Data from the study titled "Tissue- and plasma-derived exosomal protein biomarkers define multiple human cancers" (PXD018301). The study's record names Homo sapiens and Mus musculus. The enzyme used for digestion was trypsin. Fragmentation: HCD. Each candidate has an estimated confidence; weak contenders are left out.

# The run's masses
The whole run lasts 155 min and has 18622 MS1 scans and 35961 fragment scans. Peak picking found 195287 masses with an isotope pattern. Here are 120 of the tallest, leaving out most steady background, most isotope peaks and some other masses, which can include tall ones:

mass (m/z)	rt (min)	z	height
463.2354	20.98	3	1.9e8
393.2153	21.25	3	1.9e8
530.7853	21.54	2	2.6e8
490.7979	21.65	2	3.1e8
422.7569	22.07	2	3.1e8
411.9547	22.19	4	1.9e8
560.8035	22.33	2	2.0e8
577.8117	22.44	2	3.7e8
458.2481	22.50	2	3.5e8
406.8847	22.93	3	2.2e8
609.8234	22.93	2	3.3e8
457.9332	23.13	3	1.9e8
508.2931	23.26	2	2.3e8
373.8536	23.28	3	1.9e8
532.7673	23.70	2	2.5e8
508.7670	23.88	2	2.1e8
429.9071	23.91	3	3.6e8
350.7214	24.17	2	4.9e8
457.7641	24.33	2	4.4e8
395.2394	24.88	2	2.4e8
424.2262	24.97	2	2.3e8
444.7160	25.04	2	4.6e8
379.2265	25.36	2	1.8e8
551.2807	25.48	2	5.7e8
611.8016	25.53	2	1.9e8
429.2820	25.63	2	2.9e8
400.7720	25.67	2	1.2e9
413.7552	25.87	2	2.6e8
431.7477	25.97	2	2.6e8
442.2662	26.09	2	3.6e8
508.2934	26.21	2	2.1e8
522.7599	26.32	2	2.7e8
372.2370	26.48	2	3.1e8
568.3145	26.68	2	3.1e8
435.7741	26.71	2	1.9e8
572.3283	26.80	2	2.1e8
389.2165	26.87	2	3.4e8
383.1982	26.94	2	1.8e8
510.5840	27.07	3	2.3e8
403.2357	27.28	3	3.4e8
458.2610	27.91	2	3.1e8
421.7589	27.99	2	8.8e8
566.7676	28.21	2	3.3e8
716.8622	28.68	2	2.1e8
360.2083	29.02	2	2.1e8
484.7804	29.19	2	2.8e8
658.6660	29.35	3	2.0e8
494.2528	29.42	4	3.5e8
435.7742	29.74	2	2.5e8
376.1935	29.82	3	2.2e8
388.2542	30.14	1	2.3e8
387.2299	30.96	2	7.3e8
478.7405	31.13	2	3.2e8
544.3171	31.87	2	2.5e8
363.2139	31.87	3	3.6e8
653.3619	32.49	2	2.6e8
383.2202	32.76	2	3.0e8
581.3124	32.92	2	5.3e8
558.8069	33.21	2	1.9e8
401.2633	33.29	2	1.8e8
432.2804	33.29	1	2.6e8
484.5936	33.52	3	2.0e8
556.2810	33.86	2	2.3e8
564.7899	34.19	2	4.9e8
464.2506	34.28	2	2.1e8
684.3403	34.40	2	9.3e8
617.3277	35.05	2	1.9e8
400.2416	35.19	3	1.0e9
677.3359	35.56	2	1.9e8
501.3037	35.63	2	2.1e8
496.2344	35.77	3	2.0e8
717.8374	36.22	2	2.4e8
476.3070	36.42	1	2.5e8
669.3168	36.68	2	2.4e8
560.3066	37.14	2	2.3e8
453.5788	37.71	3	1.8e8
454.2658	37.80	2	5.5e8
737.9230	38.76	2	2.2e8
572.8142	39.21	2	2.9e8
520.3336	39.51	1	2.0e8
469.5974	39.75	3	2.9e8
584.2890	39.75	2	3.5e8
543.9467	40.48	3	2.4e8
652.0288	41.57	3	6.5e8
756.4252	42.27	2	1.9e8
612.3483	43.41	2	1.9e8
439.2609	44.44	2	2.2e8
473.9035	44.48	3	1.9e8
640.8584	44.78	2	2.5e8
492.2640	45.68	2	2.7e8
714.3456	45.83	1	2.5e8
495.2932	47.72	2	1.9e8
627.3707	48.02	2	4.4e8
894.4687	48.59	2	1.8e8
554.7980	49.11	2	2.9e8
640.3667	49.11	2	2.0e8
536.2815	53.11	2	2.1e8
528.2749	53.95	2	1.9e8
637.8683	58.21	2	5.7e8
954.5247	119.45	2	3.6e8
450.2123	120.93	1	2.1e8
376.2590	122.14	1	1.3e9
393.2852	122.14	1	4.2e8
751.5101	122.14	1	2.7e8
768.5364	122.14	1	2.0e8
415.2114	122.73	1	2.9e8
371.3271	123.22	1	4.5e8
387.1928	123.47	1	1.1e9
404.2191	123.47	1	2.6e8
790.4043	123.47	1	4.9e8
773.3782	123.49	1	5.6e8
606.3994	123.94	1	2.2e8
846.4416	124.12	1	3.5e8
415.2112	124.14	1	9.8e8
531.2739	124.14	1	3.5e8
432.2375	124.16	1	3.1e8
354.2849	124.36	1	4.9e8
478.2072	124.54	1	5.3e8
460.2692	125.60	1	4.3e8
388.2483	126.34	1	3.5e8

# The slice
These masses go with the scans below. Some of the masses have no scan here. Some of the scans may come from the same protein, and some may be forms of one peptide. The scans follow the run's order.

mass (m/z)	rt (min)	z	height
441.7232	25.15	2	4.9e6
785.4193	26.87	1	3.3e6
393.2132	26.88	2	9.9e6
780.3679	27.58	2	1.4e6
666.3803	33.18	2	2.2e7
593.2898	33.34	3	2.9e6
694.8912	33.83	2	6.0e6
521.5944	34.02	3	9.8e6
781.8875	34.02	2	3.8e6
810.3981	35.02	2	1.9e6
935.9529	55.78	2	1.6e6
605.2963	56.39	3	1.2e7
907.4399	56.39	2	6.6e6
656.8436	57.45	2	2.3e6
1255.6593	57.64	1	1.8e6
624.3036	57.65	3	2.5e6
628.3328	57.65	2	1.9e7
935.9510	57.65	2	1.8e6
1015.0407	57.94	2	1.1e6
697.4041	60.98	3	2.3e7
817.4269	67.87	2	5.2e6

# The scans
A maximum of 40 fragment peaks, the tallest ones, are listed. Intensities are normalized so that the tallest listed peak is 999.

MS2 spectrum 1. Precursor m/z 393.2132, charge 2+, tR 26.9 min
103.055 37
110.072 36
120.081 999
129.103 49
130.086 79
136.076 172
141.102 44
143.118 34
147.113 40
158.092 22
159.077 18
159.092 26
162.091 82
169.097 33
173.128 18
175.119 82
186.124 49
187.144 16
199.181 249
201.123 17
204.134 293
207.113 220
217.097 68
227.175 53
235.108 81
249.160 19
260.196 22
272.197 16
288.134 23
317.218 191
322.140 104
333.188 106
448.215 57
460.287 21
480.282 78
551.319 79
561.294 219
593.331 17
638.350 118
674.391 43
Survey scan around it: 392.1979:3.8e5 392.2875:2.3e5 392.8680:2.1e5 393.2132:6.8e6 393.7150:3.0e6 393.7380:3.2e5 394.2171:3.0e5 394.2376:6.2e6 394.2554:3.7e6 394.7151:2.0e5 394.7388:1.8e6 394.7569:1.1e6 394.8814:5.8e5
Possible peptides:
#1 FSSFLGK - 99%
Source protein: Integral membrane protein DGCR2/IDD (Dgcr2, P98154)
Fragment assignments:
103.055 37 unknown
110.072 36 unknown
120.081 999 Imm-F
129.103 49 y1-H2O
130.086 79 y1-NH3
136.076 172 unknown
141.102 44 unknown
143.118 34 unknown
147.113 40 y1
158.092 22 unknown
159.077 18 unknown
159.092 26 unknown
162.091 82 unknown
169.097 33 unknown
173.128 18 unknown
175.119 82 unknown
186.124 49 y2-H2O
187.144 16 unknown
199.181 249 unknown
201.123 17 unknown
204.134 293 y2
207.113 220 a2
217.097 68 b2-H2O
227.175 53 unknown
235.108 81 b2
249.160 19 unknown
260.196 22 unknown
272.197 16 unknown
288.134 23 unknown
317.218 191 y3
322.140 104 b3
333.188 106 unknown
448.215 57 unknown
460.287 21 unknown
480.282 78 unknown
551.319 79 y5
561.294 219 unknown
593.331 17 unknown
638.350 118 y6
674.391 43 unknown

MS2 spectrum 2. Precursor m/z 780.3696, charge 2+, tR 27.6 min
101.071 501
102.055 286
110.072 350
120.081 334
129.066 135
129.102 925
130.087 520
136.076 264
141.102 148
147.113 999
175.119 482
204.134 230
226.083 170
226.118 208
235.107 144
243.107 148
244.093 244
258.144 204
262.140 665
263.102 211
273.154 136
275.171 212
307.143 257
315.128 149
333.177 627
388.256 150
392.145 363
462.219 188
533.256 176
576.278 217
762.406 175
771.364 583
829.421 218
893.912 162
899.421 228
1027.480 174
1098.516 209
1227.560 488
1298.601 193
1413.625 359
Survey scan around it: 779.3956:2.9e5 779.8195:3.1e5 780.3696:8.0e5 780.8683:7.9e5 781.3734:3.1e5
Possible peptides:
#1 ENAIDRAEQAEADK - 50%
#2 ENALDRAEQAEADK - 50%
These differ only by I and L, which have the same mass.
Source protein: Tropomyosin alpha-1 chain (Tpm1, P58771) (or a close relative)
Fragment assignments for the leading candidate:
101.071 501 Imm-Q
102.055 286 a1
110.072 350 unknown
120.081 334 unknown
129.066 135 unknown
129.102 925 y1-H2O
130.087 520 y1-NH3
136.076 264 unknown
141.102 148 unknown
147.113 999 y1
175.119 482 unknown
204.134 230 unknown
226.083 170 b2-H2O
226.118 208 unknown
235.107 144 unknown
243.107 148 unknown
244.093 244 b2
258.144 204 unknown
262.140 665 y2
263.102 211 unknown
273.154 136 unknown
275.171 212 unknown
307.143 257 unknown
315.128 149 b3
333.177 627 y3
388.256 150 unknown
392.145 363 unknown
462.219 188 y4
533.256 176 y5
576.278 217 unknown
762.406 175 unknown
771.364 583 prec-H2O++
829.421 218 unknown
893.912 162 unknown
899.421 228 b8
1027.480 174 b9
1098.516 209 b10
1227.560 488 b11
1298.601 193 b12
1413.625 359 b13

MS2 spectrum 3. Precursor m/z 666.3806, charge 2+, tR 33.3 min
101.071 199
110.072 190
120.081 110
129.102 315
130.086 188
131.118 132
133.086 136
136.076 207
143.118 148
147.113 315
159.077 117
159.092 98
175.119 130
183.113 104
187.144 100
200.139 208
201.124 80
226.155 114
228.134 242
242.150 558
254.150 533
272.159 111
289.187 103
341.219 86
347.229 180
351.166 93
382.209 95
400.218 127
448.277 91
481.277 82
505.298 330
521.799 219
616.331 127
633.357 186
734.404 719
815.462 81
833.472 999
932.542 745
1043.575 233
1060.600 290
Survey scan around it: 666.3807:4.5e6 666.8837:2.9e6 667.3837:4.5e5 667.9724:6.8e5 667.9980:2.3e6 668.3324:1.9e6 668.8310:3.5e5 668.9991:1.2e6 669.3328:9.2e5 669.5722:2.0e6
Possible peptides:
#1 GTIQVVTQGTSLK - 99%
Source protein: D-3-phosphoglycerate dehydrogenase (Phgdh, Q61753)
Fragment assignments:
101.071 199 Imm-Q
110.072 190 unknown
120.081 110 unknown
129.102 315 y1-H2O
130.086 188 y1-NH3
131.118 132 unknown
133.086 136 unknown
136.076 207 unknown
143.118 148 unknown
147.113 315 y1
159.077 117 b2
159.092 98 unknown
175.119 130 unknown
183.113 104 internal-VT-H2O
187.144 100 unknown
200.139 208 internal-QV-CO
201.124 80 internal-VT
226.155 114 unknown
228.134 242 internal-QV
242.150 558 internal-IQ
254.150 533 b3-H2O
272.159 111 b3
289.187 103 unknown
341.219 86 internal-IQV
347.229 180 y3
351.166 93 unknown
382.209 95 b4-H2O
400.218 127 b4
448.277 91 y4
481.277 82 b5-H2O
505.298 330 y5
521.799 219 y10-H2O++
616.331 127 y6-NH3
633.357 186 y6
734.404 719 y7
815.462 81 y8-H2O
833.472 999 y8
932.542 745 y9
1043.575 233 y10-NH3
1060.600 290 y10

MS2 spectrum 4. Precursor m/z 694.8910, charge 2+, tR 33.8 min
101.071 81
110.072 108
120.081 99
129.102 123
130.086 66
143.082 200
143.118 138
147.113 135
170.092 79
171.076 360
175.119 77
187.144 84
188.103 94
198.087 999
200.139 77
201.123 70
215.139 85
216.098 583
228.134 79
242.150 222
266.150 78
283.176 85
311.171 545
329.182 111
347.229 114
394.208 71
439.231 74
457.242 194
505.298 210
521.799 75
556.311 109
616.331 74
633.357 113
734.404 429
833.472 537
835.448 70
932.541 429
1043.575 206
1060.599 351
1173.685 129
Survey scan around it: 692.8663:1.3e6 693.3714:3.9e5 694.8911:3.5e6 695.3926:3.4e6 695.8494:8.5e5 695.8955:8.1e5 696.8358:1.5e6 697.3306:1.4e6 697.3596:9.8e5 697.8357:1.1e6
Relative to scan 3, this peptide measures about 57.02 Da heavier. The peaks in common include scan 3's y1, y3, y5, y6, y7, y8, y9 and y10. Shifted by that mass: that scan's b2 to 216.10, b3 to 329.18, b4 to 457.24.
Possible peptides:
#1 [+57.0215]-GTIQVVTQGTSLK - 65%
#2 something else - 35%
Source protein: D-3-phosphoglycerate dehydrogenase (Phgdh, Q61753), if the peptide is right
Fragment assignments:
101.071 81 Imm-Q
110.072 108 unknown
120.081 99 unknown
129.102 123 y1-H2O
130.086 66 y1-NH3
143.082 200 unknown
143.118 138 unknown
147.113 135 y1
170.092 79 unknown
171.076 360 unknown
175.119 77 unknown
187.144 84 internal-TI-CO
188.103 94 a2
198.087 999 b2-H2O
200.139 77 internal-QV-CO
201.123 70 internal-VT
215.139 85 internal-TI
216.098 583 b2
228.134 79 internal-QV
242.150 222 internal-IQ
266.150 78 unknown
283.176 85 unknown
311.171 545 b3-H2O
329.182 111 b3
347.229 114 y3
394.208 71 unknown
439.231 74 b4-H2O
457.242 194 b4
505.298 210 y5
521.799 75 y10-H2O++
556.311 109 b5
616.331 74 y6-NH3
633.357 113 y6
734.404 429 y7
833.472 537 y8
835.448 70 unknown
932.541 429 y9
1043.575 206 y10-NH3
1060.599 351 y10
1173.685 129 y11

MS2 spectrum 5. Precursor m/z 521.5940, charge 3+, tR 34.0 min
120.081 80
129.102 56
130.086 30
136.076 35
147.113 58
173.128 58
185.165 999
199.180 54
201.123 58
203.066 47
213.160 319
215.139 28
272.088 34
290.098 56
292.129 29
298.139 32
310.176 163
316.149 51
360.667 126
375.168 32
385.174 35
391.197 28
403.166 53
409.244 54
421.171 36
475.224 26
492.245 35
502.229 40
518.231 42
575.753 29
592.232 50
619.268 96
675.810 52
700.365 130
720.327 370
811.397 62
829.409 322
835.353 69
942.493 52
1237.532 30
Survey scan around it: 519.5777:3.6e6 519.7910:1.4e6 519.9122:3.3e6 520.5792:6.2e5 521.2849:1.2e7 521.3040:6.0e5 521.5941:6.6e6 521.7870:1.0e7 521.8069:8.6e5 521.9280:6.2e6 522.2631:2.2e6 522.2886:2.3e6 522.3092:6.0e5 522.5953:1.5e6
Possible peptides:
#1 VLISDSLDPC[+57.0215]C[+57.0215]RK - 99%
Source protein: D-3-phosphoglycerate dehydrogenase (Phgdh, Q61753)
Fragment assignments:
120.081 80 unknown
129.102 56 y1-H2O
130.086 30 y1-NH3
136.076 35 unknown
147.113 58 y1
173.128 58 internal-IS-CO
185.165 999 a2
199.180 54 unknown
201.123 58 internal-IS
203.066 47 internal-SD
213.160 319 b2
215.139 28 unknown
272.088 34 internal-SDS-H2O
290.098 56 internal-SDS
292.129 29 unknown
298.139 32 internal-ISD-H2O
310.176 163 unknown
316.149 51 internal-ISD
360.667 126 y5++
375.168 32 unknown
385.174 35 unknown
391.197 28 unknown
403.166 53 unknown
409.244 54 unknown
421.171 36 unknown
475.224 26 unknown
492.245 35 unknown
502.229 40 unknown
518.231 42 unknown
575.753 29 y9++
592.232 50 unknown
619.268 96 y10++
675.810 52 y11++
700.365 130 unknown
720.327 370 y5
811.397 62 unknown
829.409 322 unknown
835.353 69 y6
942.493 52 unknown
1237.532 30 y10

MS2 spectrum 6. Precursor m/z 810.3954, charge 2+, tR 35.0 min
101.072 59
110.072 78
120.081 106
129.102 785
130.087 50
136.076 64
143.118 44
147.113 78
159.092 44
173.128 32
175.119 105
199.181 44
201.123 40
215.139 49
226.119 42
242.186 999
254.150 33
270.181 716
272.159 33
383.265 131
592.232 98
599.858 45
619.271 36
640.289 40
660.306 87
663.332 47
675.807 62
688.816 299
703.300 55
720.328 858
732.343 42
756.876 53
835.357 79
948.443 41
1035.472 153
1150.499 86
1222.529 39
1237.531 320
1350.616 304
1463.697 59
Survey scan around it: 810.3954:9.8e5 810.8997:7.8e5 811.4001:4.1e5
Relative to scan 5, this peptide measures about 57.02 Da heavier. The peaks in common include that scan's y1, y5, y6, y10, y10++ and y11++. Shifted by that mass: scan 5's b2 to 270.18.
Possible peptides:
#1 [+57.0215]-VLISDSLDPC[+57.0215]C[+57.0215]RK - 85%
#2 something else - 15%
Source protein: D-3-phosphoglycerate dehydrogenase (Phgdh, Q61753)
Fragment assignments:
101.072 59 unknown
110.072 78 unknown
120.081 106 unknown
129.102 785 a1
130.087 50 y1-NH3
136.076 64 unknown
143.118 44 unknown
147.113 78 y1
159.092 44 unknown
173.128 32 internal-IS-CO
175.119 105 unknown
199.181 44 unknown
201.123 40 internal-IS
215.139 49 unknown
226.119 42 unknown
242.186 999 a2
254.150 33 unknown
270.181 716 b2
272.159 33 unknown
383.265 131 b3
592.232 98 unknown
599.858 45 unknown
619.271 36 y10++
640.289 40 unknown
660.306 87 unknown
663.332 47 unknown
675.807 62 y11++
688.816 299 unknown
703.300 55 y5-NH3
720.328 858 y5
732.343 42 unknown
756.876 53 unknown
835.357 79 y6
948.443 41 y7
1035.472 153 y8
1150.499 86 y9
1222.529 39 unknown
1237.531 320 y10
1350.616 304 y11
1463.697 59 y12

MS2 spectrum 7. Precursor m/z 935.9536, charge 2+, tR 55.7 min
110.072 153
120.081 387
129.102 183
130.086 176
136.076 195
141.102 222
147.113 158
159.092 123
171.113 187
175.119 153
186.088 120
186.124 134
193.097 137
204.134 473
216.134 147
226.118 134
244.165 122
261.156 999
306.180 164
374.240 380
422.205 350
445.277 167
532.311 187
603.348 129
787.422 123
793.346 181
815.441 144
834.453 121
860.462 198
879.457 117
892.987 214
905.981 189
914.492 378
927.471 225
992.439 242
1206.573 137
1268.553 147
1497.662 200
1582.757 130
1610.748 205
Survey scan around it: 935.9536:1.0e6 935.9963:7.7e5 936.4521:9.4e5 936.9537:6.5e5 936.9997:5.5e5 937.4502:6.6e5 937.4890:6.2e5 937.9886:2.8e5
Possible peptides: no confident match

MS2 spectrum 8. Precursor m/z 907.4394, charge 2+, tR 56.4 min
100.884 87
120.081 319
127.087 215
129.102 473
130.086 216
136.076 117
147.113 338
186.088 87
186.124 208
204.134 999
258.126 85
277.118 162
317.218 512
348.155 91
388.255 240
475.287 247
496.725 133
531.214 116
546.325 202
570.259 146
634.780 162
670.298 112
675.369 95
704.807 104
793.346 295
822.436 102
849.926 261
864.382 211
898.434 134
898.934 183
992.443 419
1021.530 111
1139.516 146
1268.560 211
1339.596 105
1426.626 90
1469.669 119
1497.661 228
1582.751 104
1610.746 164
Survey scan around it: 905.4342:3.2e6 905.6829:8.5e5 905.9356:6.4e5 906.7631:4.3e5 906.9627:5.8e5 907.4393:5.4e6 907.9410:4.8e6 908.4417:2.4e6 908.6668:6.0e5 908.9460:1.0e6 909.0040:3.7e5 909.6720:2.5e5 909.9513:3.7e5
Possible peptides:
#1 DSGRDYVAQFEASALGK - 99%
Source protein: Apolipoprotein A-I (APOA1, P15497, Bos taurus), a common contaminant
Fragment assignments:
100.884 87 unknown
120.081 319 Imm-F
127.087 215 unknown
129.102 473 y1-H2O
130.086 216 y1-NH3
136.076 117 Imm-Y
147.113 338 y1
186.088 87 unknown
186.124 208 y2-H2O
204.134 999 y2
258.126 85 unknown
277.118 162 internal-FE
317.218 512 y3
348.155 91 internal-FEA
388.255 240 y4
475.287 247 y5
496.725 133 b9++
531.214 116 b5
546.325 202 y6
570.259 146 b10++
634.780 162 b11++
670.298 112 b12++
675.369 95 y7
704.807 104 b13-H2O++
793.346 295 b7
822.436 102 y8
849.926 261 y16++
864.382 211 b8
898.434 134 prec-H2O++
898.934 183 prec-NH3++
992.443 419 b9
1021.530 111 y10
1139.516 146 b10
1268.560 211 b11
1339.596 105 b12
1426.626 90 b13
1469.669 119 a14
1497.661 228 b14
1582.751 104 a15
1610.746 164 b15

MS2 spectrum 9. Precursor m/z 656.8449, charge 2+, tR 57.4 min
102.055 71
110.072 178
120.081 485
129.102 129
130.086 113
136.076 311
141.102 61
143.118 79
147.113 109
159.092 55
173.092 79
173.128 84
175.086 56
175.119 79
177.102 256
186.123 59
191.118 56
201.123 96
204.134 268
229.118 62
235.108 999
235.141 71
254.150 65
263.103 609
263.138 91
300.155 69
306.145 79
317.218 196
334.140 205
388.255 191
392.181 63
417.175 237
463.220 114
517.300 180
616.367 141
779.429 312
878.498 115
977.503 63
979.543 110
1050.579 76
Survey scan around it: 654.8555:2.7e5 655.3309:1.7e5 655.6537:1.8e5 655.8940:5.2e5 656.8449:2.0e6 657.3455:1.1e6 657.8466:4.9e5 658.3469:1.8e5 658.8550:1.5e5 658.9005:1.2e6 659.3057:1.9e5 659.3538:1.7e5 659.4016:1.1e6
Possible peptides: no reliable match

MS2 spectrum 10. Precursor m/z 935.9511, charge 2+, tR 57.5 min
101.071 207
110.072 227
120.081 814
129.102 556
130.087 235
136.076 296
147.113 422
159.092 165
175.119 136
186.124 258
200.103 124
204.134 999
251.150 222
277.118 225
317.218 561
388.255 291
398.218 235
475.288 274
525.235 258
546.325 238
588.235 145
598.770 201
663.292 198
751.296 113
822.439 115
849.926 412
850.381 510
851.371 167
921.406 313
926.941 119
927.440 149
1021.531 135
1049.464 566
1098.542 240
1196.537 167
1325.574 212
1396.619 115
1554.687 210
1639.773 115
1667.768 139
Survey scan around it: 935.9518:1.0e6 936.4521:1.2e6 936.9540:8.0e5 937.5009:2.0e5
Against scan 8, this peptide measures about 57.02 Da heavier. Shared peaks include that scan's y2, y3, y4, y5, y6, y8, y10 and y16++. Shifted by that mass, divided by the ion's charge: scan 8's b5 to 588.24, b8 to 921.41, b9 to 1049.46, b9++ to 525.24, b10 to 1196.54.
Possible peptides:
#1 D[+57.0215]SGRDYVAQFEASALGK - 70%
#2 [+57.0215]-DSGRDYVAQFEASALGK - 15%
#3 something else - 15%
The peaks do not settle the modification site.
Source protein: Apolipoprotein A-I (APOA1, P15497, Bos taurus), a common contaminant
Fragment assignments for the leading candidate:
101.071 207 Imm-Q
110.072 227 unknown
120.081 814 Imm-F
129.102 556 y1-H2O
130.087 235 y1-NH3
136.076 296 Imm-Y
147.113 422 y1
159.092 165 unknown
175.119 136 unknown
186.124 258 y2-H2O
200.103 124 internal-AQ
204.134 999 y2
251.150 222 unknown
277.118 225 internal-FE
317.218 561 y3
388.255 291 y4
398.218 235 unknown
475.288 274 y5
525.235 258 b9++
546.325 238 y6
588.235 145 b5
598.770 201 b10++
663.292 198 b11++
751.296 113 b6
822.439 115 y8
849.926 412 y16++
850.381 510 unknown
851.371 167 unknown
921.406 313 b8
926.941 119 prec-H2O++
927.440 149 prec-NH3++
1021.531 135 y10
1049.464 566 b9
1098.542 240 unknown
1196.537 167 b10
1325.574 212 b11
1396.619 115 b12
1554.687 210 b14
1639.773 115 a15
1667.768 139 b15

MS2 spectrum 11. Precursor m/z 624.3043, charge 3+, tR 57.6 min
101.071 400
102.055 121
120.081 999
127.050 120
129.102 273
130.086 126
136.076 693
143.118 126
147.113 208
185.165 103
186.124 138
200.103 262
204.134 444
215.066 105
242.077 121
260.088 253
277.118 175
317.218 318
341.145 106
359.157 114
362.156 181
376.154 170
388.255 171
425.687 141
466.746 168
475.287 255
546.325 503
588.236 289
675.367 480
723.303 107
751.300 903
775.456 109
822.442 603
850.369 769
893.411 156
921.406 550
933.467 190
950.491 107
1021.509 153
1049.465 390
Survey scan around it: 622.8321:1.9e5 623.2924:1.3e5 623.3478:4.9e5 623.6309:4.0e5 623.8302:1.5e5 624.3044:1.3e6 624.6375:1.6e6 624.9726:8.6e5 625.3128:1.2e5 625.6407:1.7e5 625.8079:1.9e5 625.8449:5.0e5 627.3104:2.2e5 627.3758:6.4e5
Compared with scan 8, this peptide measures about 57.03 Da heavier. Recurring here: scan 8's y1, y2, y3, y4, y5, y6, y7 and y8. Shifted by that mass: scan 8's b5 to 588.24, b7 to 850.37, b8 to 921.41, b9 to 1049.47.
Possible peptides:
#1 [+57.0215]-DSGRDYVAQFEASALGK - 65%
#2 D[+57.0215]SGRDYVAQFEASALGK - 5%
#3 something else - 30%
The peaks do not settle the modification site.
Source protein: Apolipoprotein A-I (APOA1, P15497, Bos taurus), a common contaminant, if the peptide is right
Fragment assignments for the leading candidate:
101.071 400 Imm-Q
102.055 121 Imm-E
120.081 999 Imm-F
127.050 120 unknown
129.102 273 y1-H2O
130.086 126 y1-NH3
136.076 693 Imm-Y
143.118 126 unknown
147.113 208 y1
185.165 103 unknown
186.124 138 y2-H2O
200.103 262 internal-AQ
204.134 444 y2
215.066 105 unknown
242.077 121 b2-H2O
260.088 253 b2
277.118 175 internal-FE
317.218 318 y3
341.145 106 unknown
359.157 114 internal-EASA
362.156 181 unknown
376.154 170 b6++
388.255 171 y4
425.687 141 b7++
466.746 168 y9-H2O++
475.287 255 y5
546.325 503 y6
588.236 289 b5
675.367 480 y7
723.303 107 a6
751.300 903 b6
775.456 109 unknown
822.442 603 y8
850.369 769 b7
893.411 156 a8
921.406 550 b8
933.467 190 y9-NH3
950.491 107 y9
1021.509 153 unknown
1049.465 390 b9

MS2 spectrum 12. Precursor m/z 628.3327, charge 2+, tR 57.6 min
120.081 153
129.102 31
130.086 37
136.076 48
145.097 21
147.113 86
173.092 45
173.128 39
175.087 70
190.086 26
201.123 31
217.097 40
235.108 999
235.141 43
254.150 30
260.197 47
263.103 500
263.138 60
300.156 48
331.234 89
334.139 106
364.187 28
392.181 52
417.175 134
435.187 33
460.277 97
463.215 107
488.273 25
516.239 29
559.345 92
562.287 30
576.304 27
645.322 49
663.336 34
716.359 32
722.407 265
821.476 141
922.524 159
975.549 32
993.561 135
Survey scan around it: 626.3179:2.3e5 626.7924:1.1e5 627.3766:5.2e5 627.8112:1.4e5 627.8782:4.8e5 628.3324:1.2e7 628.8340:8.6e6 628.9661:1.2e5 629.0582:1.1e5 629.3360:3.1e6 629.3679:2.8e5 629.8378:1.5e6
Possible peptides:
#1 DFATVYVEAIK - 99%
Source protein: Apolipoprotein A-I (APOA1, P15497, Bos taurus), a common contaminant
Fragment assignments:
120.081 153 Imm-F
129.102 31 y1-H2O
130.086 37 y1-NH3
136.076 48 Imm-Y
145.097 21 internal-AT-CO
147.113 86 y1
173.092 45 internal-AT
173.128 39 internal-TV-CO
175.087 70 unknown
190.086 26 unknown
201.123 31 internal-TV
217.097 40 unknown
235.108 999 a2
235.141 43 unknown
254.150 30 unknown
260.197 47 y2
263.103 500 b2
263.138 60 internal-VY
300.156 48 internal-VEA
331.234 89 y3
334.139 106 b3
364.187 28 internal-TVY
392.181 52 internal-YVE
417.175 134 b4-H2O
435.187 33 b4
460.277 97 y4
463.215 107 internal-YVEA
488.273 25 unknown
516.239 29 unknown
559.345 92 y5
562.287 30 unknown
576.304 27 unknown
645.322 49 unknown
663.336 34 unknown
716.359 32 unknown
722.407 265 y6
821.476 141 y7
922.524 159 y8
975.549 32 y9-H2O
993.561 135 y9

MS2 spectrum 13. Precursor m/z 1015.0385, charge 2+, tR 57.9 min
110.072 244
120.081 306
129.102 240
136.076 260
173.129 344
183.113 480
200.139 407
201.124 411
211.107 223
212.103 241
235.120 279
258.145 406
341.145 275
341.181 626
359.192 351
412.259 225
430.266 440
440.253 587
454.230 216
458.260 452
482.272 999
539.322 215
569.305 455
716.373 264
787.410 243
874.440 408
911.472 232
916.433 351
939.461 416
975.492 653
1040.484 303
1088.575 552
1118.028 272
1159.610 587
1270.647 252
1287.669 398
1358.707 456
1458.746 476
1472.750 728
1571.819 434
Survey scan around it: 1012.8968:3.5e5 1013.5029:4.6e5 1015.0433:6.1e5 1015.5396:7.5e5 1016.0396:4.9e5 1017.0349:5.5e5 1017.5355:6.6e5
Possible peptides:
#1 SLTGVVNAQALTSAFSPHTK - 98%
Source protein: D-3-phosphoglycerate dehydrogenase (Phgdh, Q61753)
Fragment assignments:
110.072 244 Imm-H
120.081 306 Imm-F
129.102 240 y1-H2O
136.076 260 unknown
173.129 344 a2
183.113 480 b2-H2O
200.139 407 unknown
201.124 411 b2
211.107 223 unknown
212.103 241 unknown
235.120 279 internal-PH
258.145 406 internal-TGV
341.145 275 unknown
341.181 626 b4-H2O
359.192 351 b4
412.259 225 unknown
430.266 440 a5
440.253 587 b5-H2O
454.230 216 unknown
458.260 452 b5
482.272 999 y4
539.322 215 b6-H2O
569.305 455 y5
716.373 264 y6
787.410 243 y7
874.440 408 y8
911.472 232 unknown
916.433 351 unknown
939.461 416 unknown
975.492 653 y9
1040.484 303 unknown
1088.575 552 y10
1118.028 272 unknown
1159.610 587 y11
1270.647 252 y12-NH3
1287.669 398 y12
1358.707 456 y13
1458.746 476 unknown
1472.750 728 y14
1571.819 434 y15

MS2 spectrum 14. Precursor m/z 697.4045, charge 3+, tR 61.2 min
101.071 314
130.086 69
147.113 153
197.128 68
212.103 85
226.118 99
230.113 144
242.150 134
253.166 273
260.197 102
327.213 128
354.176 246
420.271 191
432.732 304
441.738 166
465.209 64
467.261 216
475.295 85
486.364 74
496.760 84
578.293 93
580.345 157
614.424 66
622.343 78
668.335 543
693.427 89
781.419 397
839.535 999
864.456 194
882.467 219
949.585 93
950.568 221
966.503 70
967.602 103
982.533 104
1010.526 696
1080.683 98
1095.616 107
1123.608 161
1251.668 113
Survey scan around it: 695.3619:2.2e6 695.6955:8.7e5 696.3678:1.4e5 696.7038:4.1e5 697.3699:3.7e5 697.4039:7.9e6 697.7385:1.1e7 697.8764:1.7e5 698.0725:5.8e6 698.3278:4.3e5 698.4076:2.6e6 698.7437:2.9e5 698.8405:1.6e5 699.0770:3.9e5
Possible peptides: none found

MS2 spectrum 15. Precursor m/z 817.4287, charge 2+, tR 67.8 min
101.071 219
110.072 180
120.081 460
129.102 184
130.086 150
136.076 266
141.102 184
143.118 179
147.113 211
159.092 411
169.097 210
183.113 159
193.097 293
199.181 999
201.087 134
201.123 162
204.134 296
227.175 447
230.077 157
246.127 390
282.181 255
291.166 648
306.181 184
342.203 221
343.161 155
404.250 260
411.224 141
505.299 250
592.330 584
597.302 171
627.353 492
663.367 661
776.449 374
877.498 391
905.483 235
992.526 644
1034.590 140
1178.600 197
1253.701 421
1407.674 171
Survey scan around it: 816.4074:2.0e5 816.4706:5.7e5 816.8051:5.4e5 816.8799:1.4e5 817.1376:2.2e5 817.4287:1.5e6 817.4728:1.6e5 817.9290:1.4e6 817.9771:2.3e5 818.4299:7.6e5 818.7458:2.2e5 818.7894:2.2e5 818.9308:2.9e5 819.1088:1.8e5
Possible peptides: no reliable match

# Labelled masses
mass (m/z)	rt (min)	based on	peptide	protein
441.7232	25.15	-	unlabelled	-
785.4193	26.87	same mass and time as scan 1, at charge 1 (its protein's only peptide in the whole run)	FSSFLGK	Dgcr2 (rests on one peptide)
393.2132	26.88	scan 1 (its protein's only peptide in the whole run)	FSSFLGK	Dgcr2 (rests on one peptide)
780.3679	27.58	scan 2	ENAIDRAEQAEADK (I or L uncertain)	Tpm1 (or a close relative)
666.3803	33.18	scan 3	GTIQVVTQGTSLK	Phgdh
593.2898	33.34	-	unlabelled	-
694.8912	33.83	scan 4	[+57.0215]-GTIQVVTQGTSLK (uncertain)	Phgdh, if the peptide is right
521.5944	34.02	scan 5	VLISDSLDPC[+57.0215]C[+57.0215]RK	Phgdh
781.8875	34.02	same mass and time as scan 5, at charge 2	VLISDSLDPC[+57.0215]C[+57.0215]RK	Phgdh
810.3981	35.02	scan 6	[+57.0215]-VLISDSLDPC[+57.0215]C[+57.0215]RK	Phgdh
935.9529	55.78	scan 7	unlabelled	-
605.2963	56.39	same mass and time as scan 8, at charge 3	DSGRDYVAQFEASALGK	APOA1 of Bos taurus, a contaminant
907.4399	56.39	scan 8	DSGRDYVAQFEASALGK	APOA1 of Bos taurus, a contaminant
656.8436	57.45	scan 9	unlabelled	-
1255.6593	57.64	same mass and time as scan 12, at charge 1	DFATVYVEAIK	APOA1 of Bos taurus, a contaminant
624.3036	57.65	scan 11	[+57.0215]-DSGRDYVAQFEASALGK (uncertain)	APOA1 of Bos taurus, a contaminant, if the peptide is right
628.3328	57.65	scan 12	DFATVYVEAIK	APOA1 of Bos taurus, a contaminant
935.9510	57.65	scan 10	D[+57.0215]SGRDYVAQFEASALGK (site uncertain)	APOA1 of Bos taurus, a contaminant
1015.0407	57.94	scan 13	SLTGVVNAQALTSAFSPHTK	Phgdh
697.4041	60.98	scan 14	unlabelled	-
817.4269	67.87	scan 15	unlabelled	-

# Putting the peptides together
- Scans 3, 5, 6 and 13: 3 peptides of D-3-phosphoglycerate dehydrogenase (Phgdh, Q61753). These scans cover residues 9-21, 311-330 and 352-364 of its 533 residues. Scan 4 may belong here too.
- Scans 8, 10 and 12: 2 peptides of Apolipoprotein A-I (APOA1, P15497, Bos taurus), a common contaminant. These scans cover residues 36-63 of its 265 residues. Scan 11 may belong here too.